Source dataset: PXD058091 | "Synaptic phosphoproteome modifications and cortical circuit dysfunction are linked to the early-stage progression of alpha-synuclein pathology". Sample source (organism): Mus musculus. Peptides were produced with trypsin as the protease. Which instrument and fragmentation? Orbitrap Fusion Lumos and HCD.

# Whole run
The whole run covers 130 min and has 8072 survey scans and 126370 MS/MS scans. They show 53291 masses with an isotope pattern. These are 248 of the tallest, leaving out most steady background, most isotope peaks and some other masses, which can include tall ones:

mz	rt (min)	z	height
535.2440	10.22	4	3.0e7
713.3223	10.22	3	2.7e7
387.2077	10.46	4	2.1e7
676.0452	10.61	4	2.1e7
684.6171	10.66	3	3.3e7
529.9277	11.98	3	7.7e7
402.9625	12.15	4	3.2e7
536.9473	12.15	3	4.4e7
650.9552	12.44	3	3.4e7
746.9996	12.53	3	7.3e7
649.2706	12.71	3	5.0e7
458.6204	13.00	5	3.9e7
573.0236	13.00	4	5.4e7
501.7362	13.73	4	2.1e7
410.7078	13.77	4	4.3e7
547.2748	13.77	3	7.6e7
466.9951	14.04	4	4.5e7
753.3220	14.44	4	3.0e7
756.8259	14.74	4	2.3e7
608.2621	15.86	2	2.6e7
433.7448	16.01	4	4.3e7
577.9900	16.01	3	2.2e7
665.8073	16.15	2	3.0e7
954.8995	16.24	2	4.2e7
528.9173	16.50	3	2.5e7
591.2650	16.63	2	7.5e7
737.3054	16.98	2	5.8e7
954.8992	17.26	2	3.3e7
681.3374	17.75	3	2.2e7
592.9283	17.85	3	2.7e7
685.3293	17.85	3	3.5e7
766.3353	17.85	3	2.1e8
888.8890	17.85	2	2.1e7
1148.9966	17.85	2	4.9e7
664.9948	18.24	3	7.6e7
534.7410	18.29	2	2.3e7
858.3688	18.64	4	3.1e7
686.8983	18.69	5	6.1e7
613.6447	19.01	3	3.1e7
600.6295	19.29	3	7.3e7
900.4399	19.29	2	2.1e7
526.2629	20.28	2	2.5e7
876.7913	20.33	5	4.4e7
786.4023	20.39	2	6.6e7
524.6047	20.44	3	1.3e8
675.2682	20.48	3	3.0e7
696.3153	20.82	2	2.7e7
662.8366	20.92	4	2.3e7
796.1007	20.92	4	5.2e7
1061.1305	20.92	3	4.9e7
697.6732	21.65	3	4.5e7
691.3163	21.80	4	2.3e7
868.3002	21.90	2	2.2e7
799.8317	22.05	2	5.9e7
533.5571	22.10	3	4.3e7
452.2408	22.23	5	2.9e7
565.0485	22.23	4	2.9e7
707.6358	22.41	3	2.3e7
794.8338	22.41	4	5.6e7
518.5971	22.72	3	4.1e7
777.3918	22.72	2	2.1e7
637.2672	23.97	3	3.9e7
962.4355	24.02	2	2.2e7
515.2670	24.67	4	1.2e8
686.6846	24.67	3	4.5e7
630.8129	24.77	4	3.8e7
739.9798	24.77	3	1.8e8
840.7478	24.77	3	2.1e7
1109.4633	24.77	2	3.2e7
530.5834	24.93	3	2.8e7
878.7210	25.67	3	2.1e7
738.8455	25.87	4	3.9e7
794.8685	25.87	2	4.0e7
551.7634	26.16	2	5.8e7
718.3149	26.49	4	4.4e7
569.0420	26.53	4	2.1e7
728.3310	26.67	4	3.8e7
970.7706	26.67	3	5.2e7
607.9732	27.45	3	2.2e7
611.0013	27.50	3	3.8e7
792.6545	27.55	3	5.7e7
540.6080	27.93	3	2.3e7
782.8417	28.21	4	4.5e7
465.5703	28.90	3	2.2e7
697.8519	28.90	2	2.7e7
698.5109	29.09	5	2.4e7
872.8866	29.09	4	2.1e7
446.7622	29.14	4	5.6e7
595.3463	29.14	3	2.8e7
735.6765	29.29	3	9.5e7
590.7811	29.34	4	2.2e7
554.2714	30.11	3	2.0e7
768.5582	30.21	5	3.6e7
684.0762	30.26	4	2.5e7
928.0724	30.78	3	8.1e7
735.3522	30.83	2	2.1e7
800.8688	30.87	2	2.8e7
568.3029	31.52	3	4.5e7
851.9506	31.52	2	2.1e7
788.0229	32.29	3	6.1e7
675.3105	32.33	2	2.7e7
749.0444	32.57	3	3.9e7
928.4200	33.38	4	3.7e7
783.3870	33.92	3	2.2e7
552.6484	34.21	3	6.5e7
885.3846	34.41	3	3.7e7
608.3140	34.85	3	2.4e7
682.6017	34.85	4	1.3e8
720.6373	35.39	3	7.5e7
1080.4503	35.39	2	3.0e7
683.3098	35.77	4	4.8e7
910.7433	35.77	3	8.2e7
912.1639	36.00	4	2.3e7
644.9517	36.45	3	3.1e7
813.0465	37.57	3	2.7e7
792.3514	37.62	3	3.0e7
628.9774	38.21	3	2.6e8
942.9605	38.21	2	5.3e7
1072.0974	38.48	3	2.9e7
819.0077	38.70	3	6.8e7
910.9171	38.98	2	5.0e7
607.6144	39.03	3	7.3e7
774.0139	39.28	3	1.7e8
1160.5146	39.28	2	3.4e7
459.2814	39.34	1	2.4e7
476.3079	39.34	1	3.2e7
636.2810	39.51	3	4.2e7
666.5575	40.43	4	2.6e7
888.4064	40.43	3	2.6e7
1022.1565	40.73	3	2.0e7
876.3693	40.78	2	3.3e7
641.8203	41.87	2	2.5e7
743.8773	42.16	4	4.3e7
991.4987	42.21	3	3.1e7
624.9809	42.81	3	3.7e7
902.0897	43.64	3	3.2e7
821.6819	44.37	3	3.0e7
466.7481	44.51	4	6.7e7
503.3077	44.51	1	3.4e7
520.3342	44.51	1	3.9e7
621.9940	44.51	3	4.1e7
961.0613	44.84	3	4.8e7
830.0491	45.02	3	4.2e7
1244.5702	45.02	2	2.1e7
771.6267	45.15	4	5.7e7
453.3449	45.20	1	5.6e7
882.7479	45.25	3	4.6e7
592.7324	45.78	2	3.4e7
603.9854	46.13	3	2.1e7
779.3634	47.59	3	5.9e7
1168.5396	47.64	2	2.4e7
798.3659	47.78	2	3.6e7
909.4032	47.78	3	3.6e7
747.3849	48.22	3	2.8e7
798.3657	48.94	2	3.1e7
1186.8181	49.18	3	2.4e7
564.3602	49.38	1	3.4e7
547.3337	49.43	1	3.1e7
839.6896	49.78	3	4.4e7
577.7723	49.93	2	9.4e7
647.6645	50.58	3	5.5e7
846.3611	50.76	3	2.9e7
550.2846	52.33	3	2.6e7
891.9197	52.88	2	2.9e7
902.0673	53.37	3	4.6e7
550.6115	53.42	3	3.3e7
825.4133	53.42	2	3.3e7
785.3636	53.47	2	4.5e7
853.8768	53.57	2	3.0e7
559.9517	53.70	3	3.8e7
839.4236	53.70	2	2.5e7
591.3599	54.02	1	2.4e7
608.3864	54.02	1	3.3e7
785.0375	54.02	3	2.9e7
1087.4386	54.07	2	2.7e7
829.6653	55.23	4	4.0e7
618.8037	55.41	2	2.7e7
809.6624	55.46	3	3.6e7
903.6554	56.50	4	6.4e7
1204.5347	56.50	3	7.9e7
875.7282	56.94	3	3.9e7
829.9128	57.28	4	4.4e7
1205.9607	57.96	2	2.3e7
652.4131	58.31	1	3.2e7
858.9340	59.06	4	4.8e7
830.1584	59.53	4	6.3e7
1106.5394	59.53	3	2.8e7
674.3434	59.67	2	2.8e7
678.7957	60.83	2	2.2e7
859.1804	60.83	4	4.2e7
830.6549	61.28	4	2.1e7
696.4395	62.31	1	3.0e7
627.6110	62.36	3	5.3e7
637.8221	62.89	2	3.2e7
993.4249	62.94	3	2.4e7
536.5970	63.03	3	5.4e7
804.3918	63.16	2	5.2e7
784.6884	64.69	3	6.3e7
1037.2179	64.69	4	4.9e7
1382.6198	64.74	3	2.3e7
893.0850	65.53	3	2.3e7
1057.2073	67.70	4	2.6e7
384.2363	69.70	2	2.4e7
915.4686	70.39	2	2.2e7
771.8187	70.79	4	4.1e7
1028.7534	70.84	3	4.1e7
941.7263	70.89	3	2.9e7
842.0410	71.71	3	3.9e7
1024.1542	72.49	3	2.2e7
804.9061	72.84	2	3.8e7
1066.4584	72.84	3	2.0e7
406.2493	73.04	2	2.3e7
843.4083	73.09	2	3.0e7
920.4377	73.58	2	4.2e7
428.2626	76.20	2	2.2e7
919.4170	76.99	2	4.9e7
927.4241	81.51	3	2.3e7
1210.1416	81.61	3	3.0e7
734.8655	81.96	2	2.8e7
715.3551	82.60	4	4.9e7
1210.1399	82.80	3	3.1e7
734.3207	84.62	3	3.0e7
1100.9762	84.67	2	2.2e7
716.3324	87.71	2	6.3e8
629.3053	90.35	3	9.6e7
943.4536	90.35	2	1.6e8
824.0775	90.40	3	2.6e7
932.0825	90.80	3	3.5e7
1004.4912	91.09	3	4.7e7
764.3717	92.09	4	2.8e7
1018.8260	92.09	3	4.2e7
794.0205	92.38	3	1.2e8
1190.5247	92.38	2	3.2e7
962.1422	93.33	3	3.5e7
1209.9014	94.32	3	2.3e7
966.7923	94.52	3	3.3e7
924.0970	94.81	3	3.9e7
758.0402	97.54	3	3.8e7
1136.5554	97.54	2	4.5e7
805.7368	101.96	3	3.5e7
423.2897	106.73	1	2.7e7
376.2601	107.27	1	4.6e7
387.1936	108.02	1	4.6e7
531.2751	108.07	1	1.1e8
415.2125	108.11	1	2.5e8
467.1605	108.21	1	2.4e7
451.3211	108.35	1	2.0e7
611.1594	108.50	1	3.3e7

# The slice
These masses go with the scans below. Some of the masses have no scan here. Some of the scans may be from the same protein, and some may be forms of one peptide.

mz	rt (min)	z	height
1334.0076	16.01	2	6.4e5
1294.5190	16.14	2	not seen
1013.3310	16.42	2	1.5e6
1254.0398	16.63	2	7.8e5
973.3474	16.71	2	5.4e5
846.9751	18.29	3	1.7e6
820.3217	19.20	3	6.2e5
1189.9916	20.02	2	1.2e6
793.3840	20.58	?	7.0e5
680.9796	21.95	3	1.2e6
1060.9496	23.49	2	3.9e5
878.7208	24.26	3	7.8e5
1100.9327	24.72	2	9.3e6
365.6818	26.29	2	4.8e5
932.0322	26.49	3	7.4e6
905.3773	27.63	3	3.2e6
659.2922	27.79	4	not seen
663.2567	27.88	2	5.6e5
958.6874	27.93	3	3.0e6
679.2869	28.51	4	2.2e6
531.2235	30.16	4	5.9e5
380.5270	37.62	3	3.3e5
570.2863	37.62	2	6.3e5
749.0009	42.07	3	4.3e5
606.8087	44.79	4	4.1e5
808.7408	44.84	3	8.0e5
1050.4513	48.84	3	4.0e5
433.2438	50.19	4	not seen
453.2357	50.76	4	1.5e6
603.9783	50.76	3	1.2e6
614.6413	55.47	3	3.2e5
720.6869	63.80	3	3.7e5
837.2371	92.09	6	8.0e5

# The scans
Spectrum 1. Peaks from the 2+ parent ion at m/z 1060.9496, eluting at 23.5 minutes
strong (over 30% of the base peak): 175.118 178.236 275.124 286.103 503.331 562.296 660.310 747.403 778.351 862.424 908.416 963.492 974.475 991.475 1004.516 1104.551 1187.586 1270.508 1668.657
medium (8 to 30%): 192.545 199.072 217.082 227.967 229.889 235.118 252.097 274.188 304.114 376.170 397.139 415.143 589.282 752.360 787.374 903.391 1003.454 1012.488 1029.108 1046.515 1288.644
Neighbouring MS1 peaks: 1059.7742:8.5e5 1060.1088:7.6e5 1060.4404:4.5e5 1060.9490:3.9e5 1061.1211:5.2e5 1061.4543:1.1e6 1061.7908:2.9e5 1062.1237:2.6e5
Peptide call: ESSESTNTT(ph)IEDEDTKVR
ID confidence: very likely, 90%
Other contenders: -
Protein: Calcium/calmodulin-dependent protein kinase type II subunit alpha (Camk2a, P11798)
Fragment annotation: 175.118 y1, 274.188 y2, 503.331 y4, 747.403 y6, 862.424 y7, 991.475 y8, 1104.551 y9, 217.082 b2, 304.114 b3, 1187.586 y10-H3PO4, 1288.644 y11-H3PO4, 752.360 y13-H3PO4²⁺, 199.072 b2-H2O, 286.103 b3-H2O, 415.143 b4-H2O

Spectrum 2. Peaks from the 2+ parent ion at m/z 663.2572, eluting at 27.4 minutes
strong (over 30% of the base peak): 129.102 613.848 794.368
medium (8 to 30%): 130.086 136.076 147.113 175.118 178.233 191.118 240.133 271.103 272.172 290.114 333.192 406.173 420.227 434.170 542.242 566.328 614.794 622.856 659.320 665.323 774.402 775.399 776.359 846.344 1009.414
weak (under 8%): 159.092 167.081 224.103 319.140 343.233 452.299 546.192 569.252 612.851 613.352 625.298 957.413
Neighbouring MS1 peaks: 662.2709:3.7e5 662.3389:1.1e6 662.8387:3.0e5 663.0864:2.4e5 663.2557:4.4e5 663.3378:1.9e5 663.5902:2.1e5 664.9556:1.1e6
Peptide call: SGS(ph)GYEGSTSWK
ID confidence: very likely, 95%
Other contenders: -
Protein: C-type lectin domain family 2 member L (Clec2l, P0C7M9)
Fragment annotation: 147.113 y1, 333.192 y2, 420.227 y3, 665.323 y6, 794.368 y7, 129.102 y1-H2O, 130.086 y1-NH3, 776.359 y7-H2O, 542.242 y10-H3PO4²⁺, 271.103 b4-H3PO4, 434.170 b5-H3PO4, 136.076 imm Y, 159.092 imm W

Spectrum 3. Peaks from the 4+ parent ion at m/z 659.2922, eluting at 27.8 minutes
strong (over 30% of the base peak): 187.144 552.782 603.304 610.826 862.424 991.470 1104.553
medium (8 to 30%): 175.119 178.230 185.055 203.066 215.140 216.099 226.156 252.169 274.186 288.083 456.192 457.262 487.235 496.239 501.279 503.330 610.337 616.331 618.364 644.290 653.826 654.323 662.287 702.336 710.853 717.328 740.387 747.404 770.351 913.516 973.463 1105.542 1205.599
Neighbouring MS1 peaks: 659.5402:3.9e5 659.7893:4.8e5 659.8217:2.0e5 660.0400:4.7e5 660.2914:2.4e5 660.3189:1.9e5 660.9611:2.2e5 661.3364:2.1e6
Peptide call: NDGVKESS(ph)ESTNTTIEDEDTKVR
ID confidence: long shot, 35%
Other contenders: NDGVKES(ph)SESTNTTIEDEDTKVR, long shot, 35%; NDGVKESSES(ph)TNTTIEDEDTKVR, long shot, 25%
Protein: Calcium/calmodulin-dependent protein kinase type II subunit alpha (Camk2a, P11798)
Fragment annotation (top candidate): 175.119 y1, 274.186 y2, 503.330 y4, 252.169 y4²⁺, 618.364 y5, 747.404 y6, 862.424 y7, 991.470 y8, 496.239 y8²⁺, 1104.553 y9, 552.782 y9²⁺, 1205.599 y10, 603.304 y10²⁺, 653.826 y11²⁺, 710.853 y12²⁺, 973.463 y8-H2O, 487.235 y8-H2O²⁺, 702.336 y12-NH3²⁺, 187.144 int(TI-CO), 215.140 int(TI), 216.099 int(TN), 654.323 y11²⁺ 13C

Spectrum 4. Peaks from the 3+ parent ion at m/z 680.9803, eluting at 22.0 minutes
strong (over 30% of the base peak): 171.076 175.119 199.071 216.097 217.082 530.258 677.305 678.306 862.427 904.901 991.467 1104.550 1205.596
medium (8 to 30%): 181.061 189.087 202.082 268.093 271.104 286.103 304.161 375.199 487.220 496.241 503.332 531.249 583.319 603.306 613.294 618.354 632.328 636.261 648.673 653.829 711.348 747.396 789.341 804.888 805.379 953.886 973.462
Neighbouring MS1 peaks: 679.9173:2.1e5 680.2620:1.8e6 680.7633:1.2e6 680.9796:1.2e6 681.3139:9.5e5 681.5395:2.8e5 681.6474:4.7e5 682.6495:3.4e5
Compared with scan 1, the neutral mass is about 79.97 Da lighter. Recurring here: that scan's b2, y1, y4, y6, y7, y8 and y9.
Peptide call: ESSESTNTTIEDEDTKVR
ID confidence: near certain, 99%
Other contenders: -
Protein: Calcium/calmodulin-dependent protein kinase type II subunit alpha (Camk2a, P11798)
Fragment annotation: 175.119 y1, 503.332 y4, 618.354 y5, 747.396 y6, 862.427 y7, 991.467 y8, 496.241 y8²⁺, 1104.550 y9, 1205.596 y10, 603.306 y10²⁺, 653.829 y11²⁺, 804.888 y14²⁺, 217.082 b2, 973.462 y8-H2O, 199.071 b2-H2O, 286.103 b3-H2O, 189.087 a2, 216.097 int(TN)

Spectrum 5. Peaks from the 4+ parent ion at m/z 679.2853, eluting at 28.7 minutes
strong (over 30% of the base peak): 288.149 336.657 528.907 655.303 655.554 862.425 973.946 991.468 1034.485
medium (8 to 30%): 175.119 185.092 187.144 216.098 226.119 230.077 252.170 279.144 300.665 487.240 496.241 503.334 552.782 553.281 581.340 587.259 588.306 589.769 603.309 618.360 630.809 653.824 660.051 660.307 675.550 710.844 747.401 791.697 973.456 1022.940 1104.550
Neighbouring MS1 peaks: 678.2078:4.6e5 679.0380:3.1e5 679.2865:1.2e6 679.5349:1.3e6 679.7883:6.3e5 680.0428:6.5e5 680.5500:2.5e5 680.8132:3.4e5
Peptide call: NDGVKES(ph)S(ph)ESTNTTIEDEDTKVR
ID confidence: long shot, 30%
Other contenders: NDGVKES(ph)SES(ph)TNTTIEDEDTKVR, long shot, 25%; NDGVKESS(ph)ES(ph)TNTTIEDEDTKVR, long shot, 25%; NDGVKES(ph)SEST(ph)NTTIEDEDTKVR, long shot, 5%
Protein: Calcium/calmodulin-dependent protein kinase type II subunit alpha (Camk2a, P11798)
Fragment annotation (top candidate): 175.119 y1, 503.334 y4, 252.170 y4²⁺, 618.360 y5, 747.401 y6, 862.425 y7, 288.149 y7³⁺, 991.468 y8, 496.241 y8²⁺, 1104.550 y9, 552.782 y9²⁺, 603.309 y10²⁺, 653.824 y11²⁺, 710.844 y12²⁺, 230.077 b2, 973.456 y8-H2O, 487.240 y8-H2O²⁺, 216.098 int(TN), 553.281 y9²⁺ 13C

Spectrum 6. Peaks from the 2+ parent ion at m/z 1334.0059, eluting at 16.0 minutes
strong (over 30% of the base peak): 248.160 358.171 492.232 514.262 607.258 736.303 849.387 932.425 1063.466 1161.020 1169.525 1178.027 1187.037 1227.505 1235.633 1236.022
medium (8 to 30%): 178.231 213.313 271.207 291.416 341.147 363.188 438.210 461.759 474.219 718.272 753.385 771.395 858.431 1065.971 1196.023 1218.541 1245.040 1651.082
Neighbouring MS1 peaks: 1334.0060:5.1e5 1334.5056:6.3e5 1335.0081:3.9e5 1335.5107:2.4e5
Peptide call: KNDGVKESS(ph)ES(ph)TNTT(ph)IEDEDTK
ID confidence: long shot, 15%
Other contenders: KNDGVKESSES(ph)T(ph)NTT(ph)IEDEDTK, long shot, 15%; KNDGVKESS(ph)EST(ph)NTT(ph)IEDEDTK, long shot, 10%; KNDGVKESS(ph)ES(ph)TNT(ph)TIEDEDTK, long shot, 10%; none of these, toss-up, 50%
Protein: Calcium/calmodulin-dependent protein kinase type II subunit alpha (Camk2a, P11798), if the peptide is right
Fragment annotation (top candidate): 248.160 y2, 363.188 y3, 492.232 y4, 607.258 y5, 736.303 y6, 849.387 y7, 358.171 b3, 514.262 b5, 771.395 b7, 858.431 b8, 474.219 y4-H2O, 932.425 y8-H3PO4, 341.147 b3-NH3, 753.385 b7-H2O

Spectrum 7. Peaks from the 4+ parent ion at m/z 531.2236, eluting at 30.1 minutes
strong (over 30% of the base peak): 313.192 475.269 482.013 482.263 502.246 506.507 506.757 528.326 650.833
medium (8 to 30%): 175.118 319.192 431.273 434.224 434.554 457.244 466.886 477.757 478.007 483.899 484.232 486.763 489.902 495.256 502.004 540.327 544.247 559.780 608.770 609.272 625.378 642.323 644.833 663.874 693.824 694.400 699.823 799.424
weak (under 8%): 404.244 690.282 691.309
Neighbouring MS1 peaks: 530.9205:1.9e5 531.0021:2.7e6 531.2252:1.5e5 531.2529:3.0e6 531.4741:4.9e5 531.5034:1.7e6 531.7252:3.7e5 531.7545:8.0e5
Peptide call: HPWIS(ph)HRS(ph)TVASC(cam)MHR
ID confidence: long shot, 20%
Other contenders: HPWIS(ph)HRST(ph)VASC(cam)MHR, long shot, 15%; HPWISHRS(ph)T(ph)VASC(cam)MHR, long shot, 10%; none of these, toss-up, 55%
Protein: Calcium/calmodulin-dependent protein kinase type II subunit alpha (Camk2a, P11798), if the peptide is right
Fragment annotation (top candidate): 175.118 y1, 690.282 y5

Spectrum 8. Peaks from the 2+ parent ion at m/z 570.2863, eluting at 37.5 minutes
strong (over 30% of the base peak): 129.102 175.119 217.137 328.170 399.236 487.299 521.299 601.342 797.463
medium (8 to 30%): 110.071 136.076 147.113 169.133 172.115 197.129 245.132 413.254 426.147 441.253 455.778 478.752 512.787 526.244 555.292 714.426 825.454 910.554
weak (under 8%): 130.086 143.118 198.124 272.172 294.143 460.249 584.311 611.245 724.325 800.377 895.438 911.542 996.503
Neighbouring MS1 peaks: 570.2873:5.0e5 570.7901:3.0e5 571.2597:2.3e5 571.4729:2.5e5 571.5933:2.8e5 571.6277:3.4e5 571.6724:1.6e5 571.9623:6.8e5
Peptide call: MLT(ph)INPSKR
ID confidence: near certain, 99%
Other contenders: -
Protein: Calcium/calmodulin-dependent protein kinase type II subunit alpha (Camk2a, P11798)
Fragment annotation: 175.119 y1, 487.299 y4, 601.342 y5, 714.426 y6, 895.438 y7, 245.132 b2, 426.147 b3, 584.311 y5-NH3, 797.463 y7-H3PO4, 399.236 y7-H3PO4²⁺, 910.554 y8-H3PO4, 455.778 y8-H3PO4²⁺, 328.170 b3-H3PO4, 441.253 b4-H3PO4, 555.292 b5-H3PO4, 217.137 a2, 521.299 precursor-H3PO4²⁺

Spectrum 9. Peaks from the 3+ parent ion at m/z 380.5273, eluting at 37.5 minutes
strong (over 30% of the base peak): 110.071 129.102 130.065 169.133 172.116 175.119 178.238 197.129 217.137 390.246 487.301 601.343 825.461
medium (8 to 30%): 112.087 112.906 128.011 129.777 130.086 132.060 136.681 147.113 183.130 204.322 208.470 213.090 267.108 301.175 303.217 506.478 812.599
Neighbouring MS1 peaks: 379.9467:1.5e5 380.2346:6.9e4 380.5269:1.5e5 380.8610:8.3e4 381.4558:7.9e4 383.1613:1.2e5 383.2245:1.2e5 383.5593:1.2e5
Same neutral mass as scan 8, in a different charge state and at about the same time. Recurring here: scan 8's y1, y4 and y5.
Peptide call: MLT(ph)INPSKR
ID confidence: near certain, 99%
Other contenders: -
Protein: Calcium/calmodulin-dependent protein kinase type II subunit alpha (Camk2a, P11798)
Fragment annotation: 175.119 y1, 303.217 y2, 390.246 y3, 487.301 y4, 601.343 y5, 301.175 y5²⁺, 217.137 a2, 112.087 imm R-NH3

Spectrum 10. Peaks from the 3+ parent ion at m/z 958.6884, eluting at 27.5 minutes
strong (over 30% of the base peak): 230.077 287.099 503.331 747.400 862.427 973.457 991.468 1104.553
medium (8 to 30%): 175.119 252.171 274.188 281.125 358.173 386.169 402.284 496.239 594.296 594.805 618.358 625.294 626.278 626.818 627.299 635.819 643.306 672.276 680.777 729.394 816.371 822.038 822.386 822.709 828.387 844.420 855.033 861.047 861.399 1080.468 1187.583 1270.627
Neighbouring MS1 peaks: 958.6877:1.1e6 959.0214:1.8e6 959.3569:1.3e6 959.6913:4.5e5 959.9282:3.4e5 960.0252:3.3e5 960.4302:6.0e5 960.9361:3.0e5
Peptide call: NDGVKESS(ph)ES(ph)T(ph)NTT(ph)IEDEDTKVR
ID confidence: long shot, 15%
Other contenders: NDGVKES(ph)S(ph)ES(ph)TNTT(ph)IEDEDTKVR, long shot, 15%; NDGVKES(ph)SES(ph)T(ph)NTT(ph)IEDEDTKVR, long shot, 15%; NDGVKES(ph)S(ph)EST(ph)NTT(ph)IEDEDTKVR, long shot, 10%; none of these, toss-up, 45%
Protein: Calcium/calmodulin-dependent protein kinase type II subunit alpha (Camk2a, P11798), if the peptide is right
Fragment annotation (top candidate): 175.119 y1, 274.188 y2, 402.284 y3, 503.331 y4, 252.171 y4²⁺, 618.358 y5, 747.400 y6, 862.427 y7, 991.468 y8, 496.239 y8²⁺, 1104.553 y9, 230.077 b2, 287.099 b3, 386.169 b4, 643.306 b6, 729.394 y6-H2O, 844.420 y7-H2O, 973.457 y8-H2O, 1187.583 y10-H3PO4, 594.296 y10-H3PO4²⁺, 625.294 b6-H2O, 626.278 b6-NH3, 358.173 a4

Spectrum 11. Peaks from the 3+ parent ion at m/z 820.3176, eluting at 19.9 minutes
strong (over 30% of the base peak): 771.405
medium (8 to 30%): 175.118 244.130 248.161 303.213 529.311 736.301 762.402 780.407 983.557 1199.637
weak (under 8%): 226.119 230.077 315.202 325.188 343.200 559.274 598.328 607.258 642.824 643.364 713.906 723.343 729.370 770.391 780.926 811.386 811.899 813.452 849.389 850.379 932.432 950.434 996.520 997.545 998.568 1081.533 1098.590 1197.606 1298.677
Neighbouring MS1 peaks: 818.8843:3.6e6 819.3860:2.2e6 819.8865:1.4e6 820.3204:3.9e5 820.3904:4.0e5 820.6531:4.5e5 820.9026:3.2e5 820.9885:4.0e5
Peptide call: NDGVKES(ph)SES(ph)TNTTIEDEDTK
ID confidence: long shot, 15%
Other contenders: NDGVKESS(ph)ES(ph)TNTTIEDEDTK, long shot, 15%; NDGVKES(ph)S(ph)ESTNTTIEDEDTK, long shot, 10%; NDGVKES(ph)SEST(ph)NTTIEDEDTK, long shot, 10%; none of these, toss-up, 50%
Protein: Calcium/calmodulin-dependent protein kinase type II subunit alpha (Camk2a, P11798), if the peptide is right
Fragment annotation (top candidate): 248.161 y2, 607.258 y5, 736.301 y6, 849.389 y7, 950.434 y8, 230.077 b2

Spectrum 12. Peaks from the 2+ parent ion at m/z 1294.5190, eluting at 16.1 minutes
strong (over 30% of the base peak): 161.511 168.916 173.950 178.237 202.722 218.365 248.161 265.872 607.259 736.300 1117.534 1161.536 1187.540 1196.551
Peptide call: unidentified

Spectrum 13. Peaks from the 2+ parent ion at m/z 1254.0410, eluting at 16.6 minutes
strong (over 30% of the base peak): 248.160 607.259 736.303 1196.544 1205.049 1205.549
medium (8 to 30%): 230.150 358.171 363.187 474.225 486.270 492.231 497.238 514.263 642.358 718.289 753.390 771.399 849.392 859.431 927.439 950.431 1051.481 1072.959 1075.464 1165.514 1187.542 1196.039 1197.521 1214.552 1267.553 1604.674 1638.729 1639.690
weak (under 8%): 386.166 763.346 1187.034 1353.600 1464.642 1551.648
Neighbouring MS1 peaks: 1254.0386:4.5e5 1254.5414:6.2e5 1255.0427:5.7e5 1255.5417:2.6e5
Peptide call: KNDGVKESS(ph)ESTNTTIEDEDTK
ID confidence: likely, 75%
Other contenders: KNDGVKES(ph)SESTNTTIEDEDTK, long shot, 15%
Protein: Calcium/calmodulin-dependent protein kinase type II subunit alpha (Camk2a, P11798)
Fragment annotation (top candidate): 248.160 y2, 363.187 y3, 492.231 y4, 607.259 y5, 736.303 y6, 849.392 y7, 950.431 y8, 1051.481 y9, 1165.514 y10, 1353.600 y12, 1075.464 y19²⁺, 358.171 b3, 514.263 b5, 642.358 b6, 771.399 b7, 1072.959 b19²⁺, 230.150 y2-H2O, 474.225 y4-H2O, 718.289 y6-H2O, 1464.642 y13-H2O, 1551.648 y14-H3PO4, 497.238 b5-NH3, 753.390 b7-H2O, 486.270 a5, 1205.049 precursor-H3PO4²⁺, 386.166 int(NDGV)

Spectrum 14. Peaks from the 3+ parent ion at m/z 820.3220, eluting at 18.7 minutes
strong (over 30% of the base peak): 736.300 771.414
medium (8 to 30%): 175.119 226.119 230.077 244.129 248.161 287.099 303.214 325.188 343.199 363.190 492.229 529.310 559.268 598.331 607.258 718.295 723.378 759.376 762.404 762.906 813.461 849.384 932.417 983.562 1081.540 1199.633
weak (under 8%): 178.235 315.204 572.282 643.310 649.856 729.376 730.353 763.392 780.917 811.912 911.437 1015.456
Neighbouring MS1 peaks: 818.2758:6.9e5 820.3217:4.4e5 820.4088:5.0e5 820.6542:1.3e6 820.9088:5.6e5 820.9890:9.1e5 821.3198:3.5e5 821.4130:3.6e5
Peptide call: NDGVKESS(ph)ESTNTT(ph)IEDEDTK
ID confidence: long shot, 10%
Other contenders: NDGVKES(ph)SESTNTT(ph)IEDEDTK, long shot, 10%; NDGVKESSES(ph)TNTT(ph)IEDEDTK, long shot, 10%; NDGVKESS(ph)ES(ph)TNTTIEDEDTK, long shot, 10%; none of these, toss-up, 60%
Protein: Calcium/calmodulin-dependent protein kinase type II subunit alpha (Camk2a, P11798), if the peptide is right
Fragment annotation (top candidate): 248.161 y2, 363.190 y3, 492.229 y4, 607.258 y5, 736.300 y6, 849.384 y7, 230.077 b2, 287.099 b3, 643.310 b6, 718.295 y6-H2O, 932.417 y8-H3PO4

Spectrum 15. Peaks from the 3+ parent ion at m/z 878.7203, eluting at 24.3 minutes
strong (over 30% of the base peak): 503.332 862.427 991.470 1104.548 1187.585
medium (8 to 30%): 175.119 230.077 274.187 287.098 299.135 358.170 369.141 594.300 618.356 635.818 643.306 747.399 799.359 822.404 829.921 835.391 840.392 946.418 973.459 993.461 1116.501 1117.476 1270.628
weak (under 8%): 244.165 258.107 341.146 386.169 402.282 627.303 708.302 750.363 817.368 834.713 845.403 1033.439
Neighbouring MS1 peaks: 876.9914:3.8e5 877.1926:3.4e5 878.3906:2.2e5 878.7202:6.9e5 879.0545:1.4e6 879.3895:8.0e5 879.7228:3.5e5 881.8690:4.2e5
Compared with scan 1, this peptide measures about 513.25 Da heavier. Recurring here: scan 1's y1, y2, y4, y6, y7, y8 and y9. Moved by the same mass: scan 1's b3 to 817.368 (b8 here).
Peptide call: NDGVKESSESTNTT(ph)IEDEDTKVR
ID confidence: toss-up, 50%
Other contenders: NDGVKESSEST(ph)NTTIEDEDTKVR, long shot, 20%; NDGVKESSES(ph)TNTTIEDEDTKVR, long shot, 15%; NDGVKESSESTNT(ph)TIEDEDTKVR, long shot, 10%
Protein: Calcium/calmodulin-dependent protein kinase type II subunit alpha (Camk2a, P11798)
Fragment annotation (top candidate): 175.119 y1, 274.187 y2, 402.282 y3, 503.332 y4, 618.356 y5, 747.399 y6, 862.427 y7, 991.470 y8, 1104.548 y9, 230.077 b2, 287.098 b3, 386.169 b4, 643.306 b6, 817.368 b8, 946.418 b9, 1033.439 b10, 845.403 y7-NH3, 973.459 y8-H2O, 1187.585 y10-H3PO4, 594.300 y10-H3PO4²⁺, 369.141 b4-NH3, 799.359 b8-H2O, 358.170 a4

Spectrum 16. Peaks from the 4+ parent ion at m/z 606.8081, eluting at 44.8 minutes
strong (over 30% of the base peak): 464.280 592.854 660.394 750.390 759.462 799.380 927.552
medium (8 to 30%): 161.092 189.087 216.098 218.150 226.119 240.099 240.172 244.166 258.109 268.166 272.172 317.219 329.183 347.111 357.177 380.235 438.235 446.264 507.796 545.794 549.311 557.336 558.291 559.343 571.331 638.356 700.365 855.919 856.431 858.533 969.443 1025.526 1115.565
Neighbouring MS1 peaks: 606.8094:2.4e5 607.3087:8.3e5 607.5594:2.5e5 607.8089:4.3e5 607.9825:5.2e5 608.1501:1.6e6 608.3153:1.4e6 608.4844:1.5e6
Peptide call: GISQTNLITTVT(ph)PEKKAEEER
ID confidence: long shot, 30%
Other contenders: GISQTNLITT(ph)VTPEKKAEEER, long shot, 20%; GISQTNLIT(ph)TVTPEKKAEEER, long shot, 10%; none of these, toss-up, 40%
Protein: Band 4.1-like protein 3 (Epb41l3, Q9WV92), if the peptide is right
Fragment annotation (top candidate): 1115.565 y9, 558.291 y9²⁺, 799.380 y13²⁺, 855.919 y14²⁺, 750.390 y13-H3PO4²⁺

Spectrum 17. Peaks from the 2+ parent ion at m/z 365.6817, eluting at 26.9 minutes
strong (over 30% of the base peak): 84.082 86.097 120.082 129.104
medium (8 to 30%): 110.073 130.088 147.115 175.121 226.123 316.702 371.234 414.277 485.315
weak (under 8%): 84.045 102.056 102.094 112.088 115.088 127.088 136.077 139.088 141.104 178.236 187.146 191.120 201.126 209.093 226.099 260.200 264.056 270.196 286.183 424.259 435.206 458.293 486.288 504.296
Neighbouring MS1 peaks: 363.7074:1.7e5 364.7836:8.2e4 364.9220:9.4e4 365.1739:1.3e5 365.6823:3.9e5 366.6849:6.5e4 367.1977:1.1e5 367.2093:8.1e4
Peptide call: unassigned

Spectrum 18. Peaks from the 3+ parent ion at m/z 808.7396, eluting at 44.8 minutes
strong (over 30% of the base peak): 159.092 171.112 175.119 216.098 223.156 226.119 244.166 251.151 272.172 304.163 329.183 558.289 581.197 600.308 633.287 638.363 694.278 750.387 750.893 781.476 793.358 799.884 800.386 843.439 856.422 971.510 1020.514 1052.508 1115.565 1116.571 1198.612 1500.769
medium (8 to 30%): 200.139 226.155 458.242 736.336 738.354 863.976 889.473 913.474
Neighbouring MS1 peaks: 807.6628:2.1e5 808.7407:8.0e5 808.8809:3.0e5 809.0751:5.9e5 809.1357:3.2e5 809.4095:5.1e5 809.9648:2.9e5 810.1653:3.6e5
Peptide call: GISQTNLITTVT(ph)PEKKAEEER
ID confidence: very likely, 85%
Other contenders: none of these, long shot, 15%
Protein: Band 4.1-like protein 3 (Epb41l3, Q9WV92)
Fragment annotation: 175.119 y1, 304.163 y2, 633.287 y5, 889.473 y7, 1115.565 y9, 558.289 y9²⁺, 171.112 b2, 1198.612 y10-H3PO4, 750.387 y13-H3PO4²⁺, 1052.508 b19-NH3²⁺, 329.183 int(ISQ)

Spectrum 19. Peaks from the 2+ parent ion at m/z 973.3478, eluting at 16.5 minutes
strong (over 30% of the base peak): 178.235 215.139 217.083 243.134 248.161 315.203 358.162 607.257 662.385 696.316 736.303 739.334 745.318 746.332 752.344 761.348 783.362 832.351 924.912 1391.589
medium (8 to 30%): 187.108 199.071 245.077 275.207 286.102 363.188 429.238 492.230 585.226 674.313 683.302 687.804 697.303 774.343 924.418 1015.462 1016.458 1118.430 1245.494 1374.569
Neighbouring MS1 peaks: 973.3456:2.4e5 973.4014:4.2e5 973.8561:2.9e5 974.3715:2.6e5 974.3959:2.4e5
Peptide call: ESSES(ph)TNT(ph)TIEDEDTK
ID confidence: long shot, 20%
Other contenders: ESS(ph)ESTNT(ph)TIEDEDTK, long shot, 20%; ESSES(ph)TNTT(ph)IEDEDTK, long shot, 15%; ESS(ph)ESTNTT(ph)IEDEDTK, long shot, 15%; none of these, long shot, 30%
Protein: Calcium/calmodulin-dependent protein kinase type II subunit alpha (Camk2a, P11798), if the peptide is right
Fragment annotation (top candidate): 248.161 y2, 363.188 y3, 492.230 y4, 607.257 y5, 736.303 y6, 1245.494 y10, 217.083 b2, 832.351 y7-NH3, 199.071 b2-H2O, 286.102 b3-H2O, 358.162 int(IED)

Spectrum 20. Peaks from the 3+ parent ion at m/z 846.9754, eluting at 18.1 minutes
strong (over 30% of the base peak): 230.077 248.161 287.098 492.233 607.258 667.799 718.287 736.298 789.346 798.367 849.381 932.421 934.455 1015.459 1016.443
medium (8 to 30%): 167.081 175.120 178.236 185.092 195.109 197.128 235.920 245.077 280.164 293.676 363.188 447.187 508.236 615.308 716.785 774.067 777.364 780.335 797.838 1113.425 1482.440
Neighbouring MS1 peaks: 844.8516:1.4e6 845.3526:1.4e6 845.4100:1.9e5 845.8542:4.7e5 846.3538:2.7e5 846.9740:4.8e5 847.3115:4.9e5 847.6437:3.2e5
Peptide call: NDGVKES(ph)SES(ph)TNTT(ph)IEDEDTK
ID confidence: long shot, 10%
Other contenders: NDGVKES(ph)S(ph)ESTNTT(ph)IEDEDTK, long shot, 10%; NDGVKESS(ph)ES(ph)TNTT(ph)IEDEDTK, long shot, 10%; NDGVKES(ph)SEST(ph)NTT(ph)IEDEDTK, long shot, 5%; none of these, likely, 65%
Protein: Calcium/calmodulin-dependent protein kinase type II subunit alpha (Camk2a, P11798), if the peptide is right
Fragment annotation (top candidate): 248.161 y2, 363.188 y3, 492.233 y4, 607.258 y5, 736.298 y6, 849.381 y7, 230.077 b2, 287.098 b3, 718.287 y6-H2O, 932.421 y8-H3PO4, 1113.425 y9-H2O, 245.077 int(ED)

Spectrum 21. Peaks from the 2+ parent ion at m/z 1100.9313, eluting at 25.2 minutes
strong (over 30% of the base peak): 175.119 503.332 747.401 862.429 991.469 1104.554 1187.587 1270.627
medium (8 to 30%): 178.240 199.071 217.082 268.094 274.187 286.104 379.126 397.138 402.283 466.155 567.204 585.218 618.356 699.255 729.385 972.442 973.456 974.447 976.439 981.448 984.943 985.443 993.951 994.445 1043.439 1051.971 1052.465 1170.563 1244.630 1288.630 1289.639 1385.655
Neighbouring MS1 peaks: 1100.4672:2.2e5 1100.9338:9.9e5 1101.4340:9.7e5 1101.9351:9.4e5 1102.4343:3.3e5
Peptide call: ESS(ph)ESTNTT(ph)IEDEDTKVR
ID confidence: long shot, 35%
Other contenders: ESSES(ph)TNTT(ph)IEDEDTKVR, long shot, 30%; ESSEST(ph)NTT(ph)IEDEDTKVR, long shot, 15%; none of these, long shot, 20%
Protein: Calcium/calmodulin-dependent protein kinase type II subunit alpha (Camk2a, P11798), if the peptide is right
Fragment annotation (top candidate): 175.119 y1, 274.187 y2, 402.283 y3, 503.332 y4, 618.356 y5, 747.401 y6, 862.429 y7, 991.469 y8, 1104.554 y9, 217.082 b2, 729.385 y6-H2O, 973.456 y8-H2O, 974.447 y8-NH3, 1187.587 y10-H3PO4, 1288.630 y11-H3PO4, 199.071 b2-H2O, 286.104 b3-H3PO4, 1289.639 y11-H3PO4 13C

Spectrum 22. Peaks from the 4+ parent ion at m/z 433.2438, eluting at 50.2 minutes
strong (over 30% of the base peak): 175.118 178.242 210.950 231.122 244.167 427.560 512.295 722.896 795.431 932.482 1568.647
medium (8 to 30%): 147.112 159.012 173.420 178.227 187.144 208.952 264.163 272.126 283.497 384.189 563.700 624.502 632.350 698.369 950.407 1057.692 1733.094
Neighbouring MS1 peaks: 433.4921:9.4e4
Peptide call: ITAAEALKHPWISHR
ID confidence: very likely, 90%
Other contenders: -
Protein: Calcium/calmodulin-dependent protein kinase type II subunit alpha (Camk2a, P11798)
Fragment annotation: 175.118 y1, 512.295 y4, 698.369 y5, 795.431 y6, 932.482 y7, 722.896 y12²⁺, 187.144 a2, 272.126 int(AAE)

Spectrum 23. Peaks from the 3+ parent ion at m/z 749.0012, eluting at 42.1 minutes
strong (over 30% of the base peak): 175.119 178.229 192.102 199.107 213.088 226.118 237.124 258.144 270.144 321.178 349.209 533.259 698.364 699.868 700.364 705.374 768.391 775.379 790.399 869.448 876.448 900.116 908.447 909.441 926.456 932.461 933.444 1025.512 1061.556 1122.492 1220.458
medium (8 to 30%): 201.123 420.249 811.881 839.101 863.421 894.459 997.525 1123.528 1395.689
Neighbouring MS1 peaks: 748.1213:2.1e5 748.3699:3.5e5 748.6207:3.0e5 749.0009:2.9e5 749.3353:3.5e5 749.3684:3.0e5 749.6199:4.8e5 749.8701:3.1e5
Peptide call: YTMS(ph)RSLDGEVGTGQYATTK
ID confidence: long shot, 35%
Other contenders: YT(ph)MSRSLDGEVGTGQYATTK, long shot, 30%; YTMSRS(ph)LDGEVGTGQYATTK, long shot, 25%
Protein: a variant or close relative of Band 4.1-like protein 3 (Epb41l3, Q9WV92)
Fragment annotation (top candidate): 349.209 y3, 420.249 y4, 768.391 y7, 869.448 y8, 926.456 y9, 1025.512 y10, 1220.458 b10, 908.447 y9-H2O, 909.441 y9-NH3, 876.448 y17-H3PO4²⁺, 1122.492 b10-H3PO4, 237.124 a2, 258.144 int(VGT)

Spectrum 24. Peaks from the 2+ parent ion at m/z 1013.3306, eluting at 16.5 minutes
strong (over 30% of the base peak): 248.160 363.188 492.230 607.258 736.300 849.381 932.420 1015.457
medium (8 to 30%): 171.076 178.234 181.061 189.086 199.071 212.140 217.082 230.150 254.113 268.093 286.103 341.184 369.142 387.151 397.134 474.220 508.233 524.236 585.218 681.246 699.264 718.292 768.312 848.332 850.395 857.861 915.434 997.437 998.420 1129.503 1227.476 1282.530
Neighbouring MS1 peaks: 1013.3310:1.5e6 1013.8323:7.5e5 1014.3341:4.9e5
Peptide call: ESS(ph)ES(ph)TNTT(ph)IEDEDTK
ID confidence: long shot, 20%
Other contenders: ESSES(ph)T(ph)NTT(ph)IEDEDTK, long shot, 15%; ESS(ph)EST(ph)NTT(ph)IEDEDTK, long shot, 15%; ESS(ph)ESTNT(ph)T(ph)IEDEDTK, long shot, 10%; none of these, toss-up, 40%
Protein: Calcium/calmodulin-dependent protein kinase type II subunit alpha (Camk2a, P11798), if the peptide is right
Fragment annotation (top candidate): 248.160 y2, 363.188 y3, 492.230 y4, 607.258 y5, 736.300 y6, 849.381 y7, 217.082 b2, 230.150 y2-H2O, 474.220 y4-H2O, 718.292 y6-H2O, 932.420 y8-H3PO4, 1227.476 y10-H2O, 199.071 b2-H2O, 286.103 b3-H3PO4, 189.086 a2

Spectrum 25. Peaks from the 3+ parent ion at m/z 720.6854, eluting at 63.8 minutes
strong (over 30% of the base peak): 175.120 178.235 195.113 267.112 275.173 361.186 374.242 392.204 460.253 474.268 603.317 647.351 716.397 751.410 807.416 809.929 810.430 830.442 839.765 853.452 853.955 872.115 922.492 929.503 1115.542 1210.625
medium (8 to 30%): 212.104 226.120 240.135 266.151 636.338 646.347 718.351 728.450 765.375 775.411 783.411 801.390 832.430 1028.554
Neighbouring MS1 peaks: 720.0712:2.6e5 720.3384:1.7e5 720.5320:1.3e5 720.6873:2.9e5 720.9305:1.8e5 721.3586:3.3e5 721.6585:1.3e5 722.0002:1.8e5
Peptide call: KPTEFIGGVSS(ph)TTQSWVQK
ID confidence: toss-up, 40%
Other contenders: KPTEFIGGVSST(ph)TQSWVQK, long shot, 20%; KPTEFIGGVS(ph)STTQSWVQK, long shot, 20%; KPTEFIGGVSSTT(ph)QSWVQK, long shot, 10%
Protein: Band 4.1-like protein 3 (Epb41l3, Q9WV92)
Fragment annotation (top candidate): 275.173 y2, 374.242 y3, 647.351 y5, 775.411 y6, 603.317 b5, 716.397 b6, 830.442 b8, 929.503 b9

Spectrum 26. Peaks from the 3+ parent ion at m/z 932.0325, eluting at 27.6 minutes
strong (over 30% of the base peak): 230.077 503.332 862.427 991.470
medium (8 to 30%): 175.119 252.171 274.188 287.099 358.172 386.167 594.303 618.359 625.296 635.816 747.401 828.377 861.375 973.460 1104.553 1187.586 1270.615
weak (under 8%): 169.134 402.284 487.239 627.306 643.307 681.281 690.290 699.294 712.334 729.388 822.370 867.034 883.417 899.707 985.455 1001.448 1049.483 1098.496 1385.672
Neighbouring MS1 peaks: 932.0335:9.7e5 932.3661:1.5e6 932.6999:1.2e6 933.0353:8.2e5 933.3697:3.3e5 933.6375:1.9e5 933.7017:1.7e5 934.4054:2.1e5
Peptide call: NDGVKES(ph)S(ph)ESTNTT(ph)IEDEDTKVR
ID confidence: long shot, 15%
Other contenders: NDGVKES(ph)SES(ph)TNTT(ph)IEDEDTKVR, long shot, 10%; NDGVKESS(ph)ES(ph)TNTT(ph)IEDEDTKVR, long shot, 10%; NDGVKES(ph)S(ph)ES(ph)TNTTIEDEDTKVR, long shot, 5%; none of these, toss-up, 60%
Protein: Calcium/calmodulin-dependent protein kinase type II subunit alpha (Camk2a, P11798), if the peptide is right
Fragment annotation (top candidate): 175.119 y1, 274.188 y2, 402.284 y3, 503.332 y4, 252.171 y4²⁺, 618.359 y5, 747.401 y6, 862.427 y7, 991.470 y8, 1104.553 y9, 230.077 b2, 287.099 b3, 386.167 b4, 643.307 b6, 729.388 y6-H2O, 973.460 y8-H2O, 1187.586 y10-H3PO4, 594.303 y10-H3PO4²⁺, 625.296 b6-H2O, 712.334 b7-H3PO4, 358.172 a4

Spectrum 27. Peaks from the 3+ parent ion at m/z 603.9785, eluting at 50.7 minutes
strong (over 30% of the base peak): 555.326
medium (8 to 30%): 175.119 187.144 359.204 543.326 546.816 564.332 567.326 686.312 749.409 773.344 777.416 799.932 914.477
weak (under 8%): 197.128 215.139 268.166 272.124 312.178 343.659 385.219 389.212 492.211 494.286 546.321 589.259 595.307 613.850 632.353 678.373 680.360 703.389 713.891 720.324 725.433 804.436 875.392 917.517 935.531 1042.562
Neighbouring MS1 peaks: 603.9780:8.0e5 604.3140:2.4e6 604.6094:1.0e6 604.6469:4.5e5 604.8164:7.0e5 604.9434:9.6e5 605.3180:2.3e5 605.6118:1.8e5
Peptide call: ITAAEALKHPWIS(ph)HR
ID confidence: near certain, 99%
Other contenders: -
Protein: Calcium/calmodulin-dependent protein kinase type II subunit alpha (Camk2a, P11798)
Fragment annotation: 175.119 y1, 312.178 y2, 875.392 y6, 215.139 b2, 935.531 b9, 494.286 y4-H3PO4, 680.360 y5-H3PO4, 777.416 y6-H3PO4, 389.212 y6-H3PO4²⁺, 914.477 y7-H3PO4, 1042.562 y8-H3PO4, 613.850 y10-H3PO4²⁺, 678.373 y11-H3PO4²⁺, 713.891 y12-H3PO4²⁺, 749.409 y13-H3PO4²⁺, 799.932 y14-H3PO4²⁺, 197.128 b2-H2O, 268.166 b3-H2O, 917.517 b9-H2O, 187.144 a2, 272.124 int(AAE)

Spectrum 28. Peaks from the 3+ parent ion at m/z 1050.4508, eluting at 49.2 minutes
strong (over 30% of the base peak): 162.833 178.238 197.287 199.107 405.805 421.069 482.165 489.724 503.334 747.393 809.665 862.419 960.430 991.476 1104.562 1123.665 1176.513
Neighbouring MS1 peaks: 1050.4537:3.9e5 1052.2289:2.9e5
Peptide call: unknown

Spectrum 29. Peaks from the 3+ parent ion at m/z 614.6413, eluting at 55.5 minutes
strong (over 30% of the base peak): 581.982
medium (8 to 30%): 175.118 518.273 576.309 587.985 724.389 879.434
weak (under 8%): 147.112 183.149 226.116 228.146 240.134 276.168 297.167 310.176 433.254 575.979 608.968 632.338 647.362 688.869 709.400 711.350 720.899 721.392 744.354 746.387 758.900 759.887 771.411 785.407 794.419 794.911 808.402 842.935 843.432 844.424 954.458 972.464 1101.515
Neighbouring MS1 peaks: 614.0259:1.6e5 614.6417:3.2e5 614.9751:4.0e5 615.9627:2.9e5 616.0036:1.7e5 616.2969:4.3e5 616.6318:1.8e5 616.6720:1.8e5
Peptide call: RAS(ph)ALIDRPAPYFER
ID confidence: near certain, 99%
Other contenders: -
Protein: Band 4.1-like protein 3 (Epb41l3, Q9WV92)
Fragment annotation: 175.118 y1, 226.116 y3²⁺, 711.350 y5, 879.434 y7, 518.273 y8²⁺, 632.338 y10²⁺, 688.869 y11²⁺, 724.389 y12²⁺, 228.146 b2, 758.900 y13-H3PO4²⁺, 794.419 y14-H3PO4²⁺, 297.167 b3-H3PO4, 709.400 b7-H3PO4, 433.254 b8-H3PO4²⁺, 647.362 b12-H3PO4²⁺, 720.899 b13-H3PO4²⁺, 785.407 b14-H3PO4²⁺, 581.982 precursor-H3PO4³⁺, 608.968 precursor-NH3³⁺

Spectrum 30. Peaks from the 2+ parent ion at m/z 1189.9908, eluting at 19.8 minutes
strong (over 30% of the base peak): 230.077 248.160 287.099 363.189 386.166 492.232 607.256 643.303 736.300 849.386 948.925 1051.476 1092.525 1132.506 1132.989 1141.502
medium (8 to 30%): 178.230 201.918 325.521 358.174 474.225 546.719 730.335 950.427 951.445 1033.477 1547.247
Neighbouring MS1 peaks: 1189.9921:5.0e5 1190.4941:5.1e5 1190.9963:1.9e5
Peptide call: NDGVKESS(ph)ESTNTTIEDEDTK
ID confidence: toss-up, 45%
Other contenders: NDGVKESSES(ph)TNTTIEDEDTK, long shot, 35%; NDGVKESSEST(ph)NTTIEDEDTK, long shot, 15%
Protein: Calcium/calmodulin-dependent protein kinase type II subunit alpha (Camk2a, P11798)
Fragment annotation (top candidate): 248.160 y2, 363.189 y3, 492.232 y4, 607.256 y5, 736.300 y6, 849.386 y7, 950.427 y8, 1051.476 y9, 230.077 b2, 287.099 b3, 386.166 b4, 643.303 b6, 730.335 b7, 474.225 y4-H2O, 1033.477 y9-H2O, 358.174 a4

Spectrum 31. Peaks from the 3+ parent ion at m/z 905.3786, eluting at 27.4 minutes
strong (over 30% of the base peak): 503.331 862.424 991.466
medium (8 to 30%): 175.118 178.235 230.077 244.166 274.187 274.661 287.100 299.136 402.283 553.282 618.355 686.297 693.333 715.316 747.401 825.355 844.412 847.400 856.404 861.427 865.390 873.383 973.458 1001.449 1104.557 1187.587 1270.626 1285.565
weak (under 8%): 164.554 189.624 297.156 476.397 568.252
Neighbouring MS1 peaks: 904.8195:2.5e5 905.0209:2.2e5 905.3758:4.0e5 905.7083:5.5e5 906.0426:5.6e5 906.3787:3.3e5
Peptide call: NDGVKESSES(ph)TNTT(ph)IEDEDTKVR
ID confidence: long shot, 10%
Other contenders: NDGVKES(ph)SESTNTT(ph)IEDEDTKVR, long shot, 10%; NDGVKESS(ph)ESTNTT(ph)IEDEDTKVR, long shot, 10%; NDGVKES(ph)SES(ph)TNTTIEDEDTKVR, long shot, 10%; none of these, toss-up, 60%
Protein: Calcium/calmodulin-dependent protein kinase type II subunit alpha (Camk2a, P11798), if the peptide is right
Fragment annotation (top candidate): 175.118 y1, 274.187 y2, 402.283 y3, 503.331 y4, 618.355 y5, 747.401 y6, 862.424 y7, 991.466 y8, 1104.557 y9, 1285.565 y10, 230.077 b2, 287.100 b3, 844.412 y7-H2O, 973.458 y8-H2O, 1187.587 y10-H3PO4

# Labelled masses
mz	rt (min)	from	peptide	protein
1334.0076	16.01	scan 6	KNDGVKESS(ph)ES(ph)TNTT(ph)IEDEDTK (only a guess)	Camk2a, if the peptide is right
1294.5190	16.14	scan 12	unknown	-
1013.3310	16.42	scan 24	ESS(ph)ES(ph)TNTT(ph)IEDEDTK (only a guess)	Camk2a, if the peptide is right
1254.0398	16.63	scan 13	KNDGVKESS(ph)ESTNTTIEDEDTK (site uncertain)	Camk2a
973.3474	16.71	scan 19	ESSES(ph)TNT(ph)TIEDEDTK (only a guess)	Camk2a, if the peptide is right
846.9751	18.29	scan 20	NDGVKES(ph)SES(ph)TNTT(ph)IEDEDTK (only a guess)	Camk2a, if the peptide is right
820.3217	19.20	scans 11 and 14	NDGVKES(ph)SES(ph)TNTTIEDEDTK (only a guess)	Camk2a, if the peptide is right
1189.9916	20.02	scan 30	NDGVKESS(ph)ESTNTTIEDEDTK (site uncertain)	Camk2a
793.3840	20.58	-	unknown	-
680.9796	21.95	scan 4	ESSESTNTTIEDEDTKVR	Camk2a
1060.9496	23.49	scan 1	ESSESTNTT(ph)IEDEDTKVR	Camk2a
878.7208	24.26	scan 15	NDGVKESSESTNTT(ph)IEDEDTKVR (site uncertain)	Camk2a
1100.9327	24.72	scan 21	ESS(ph)ESTNTT(ph)IEDEDTKVR (only a guess)	Camk2a, if the peptide is right
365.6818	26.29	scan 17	unknown	-
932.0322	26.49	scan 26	NDGVKES(ph)S(ph)ESTNTT(ph)IEDEDTKVR (only a guess)	Camk2a, if the peptide is right
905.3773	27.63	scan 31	NDGVKESSES(ph)TNTT(ph)IEDEDTKVR (only a guess)	Camk2a, if the peptide is right
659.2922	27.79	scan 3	NDGVKESS(ph)ESTNTTIEDEDTKVR (site uncertain)	Camk2a
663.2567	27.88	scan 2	SGS(ph)GYEGSTSWK	Clec2l
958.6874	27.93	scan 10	NDGVKESS(ph)ES(ph)T(ph)NTT(ph)IEDEDTKVR (only a guess)	Camk2a, if the peptide is right
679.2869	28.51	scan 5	NDGVKES(ph)S(ph)ESTNTTIEDEDTKVR (site uncertain)	Camk2a
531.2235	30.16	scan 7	HPWIS(ph)HRS(ph)TVASC(cam)MHR (only a guess)	Camk2a, if the peptide is right
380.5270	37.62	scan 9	MLT(ph)INPSKR	Camk2a
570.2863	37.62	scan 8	MLT(ph)INPSKR	Camk2a
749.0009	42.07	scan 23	YTMS(ph)RSLDGEVGTGQYATTK (site uncertain)	a variant or close relative of Epb41l3
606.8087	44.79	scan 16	GISQTNLITTVT(ph)PEKKAEEER (only a guess)	Epb41l3, if the peptide is right
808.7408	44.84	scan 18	GISQTNLITTVT(ph)PEKKAEEER	Epb41l3
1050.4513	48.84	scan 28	unknown	-
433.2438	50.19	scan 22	ITAAEALKHPWISHR	Camk2a
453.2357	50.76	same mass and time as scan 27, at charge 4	ITAAEALKHPWIS(ph)HR	Camk2a
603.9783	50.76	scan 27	ITAAEALKHPWIS(ph)HR	Camk2a
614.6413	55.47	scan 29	RAS(ph)ALIDRPAPYFER	Epb41l3
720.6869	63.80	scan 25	KPTEFIGGVSS(ph)TTQSWVQK (site uncertain)	Epb41l3
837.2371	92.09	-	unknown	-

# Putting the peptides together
- Scans 1, 3, 4, 5, 8, 9, 13, 15, 22, 27 and 30: 6 peptides of Calcium/calmodulin-dependent protein kinase type II subunit alpha (Camk2a, P11798). These scans cover residues 251-274 and 323-346 of its 478 residues. Scans 6, 7, 10, 11, 14, 19, 20, 21, 24, 26 and 31 may belong here too.
- Scans 18, 23, 25 and 29: 4 peptides of Band 4.1-like protein 3 (Epb41l3, Q9WV92) or of its close relatives. Scan 16 may belong here too.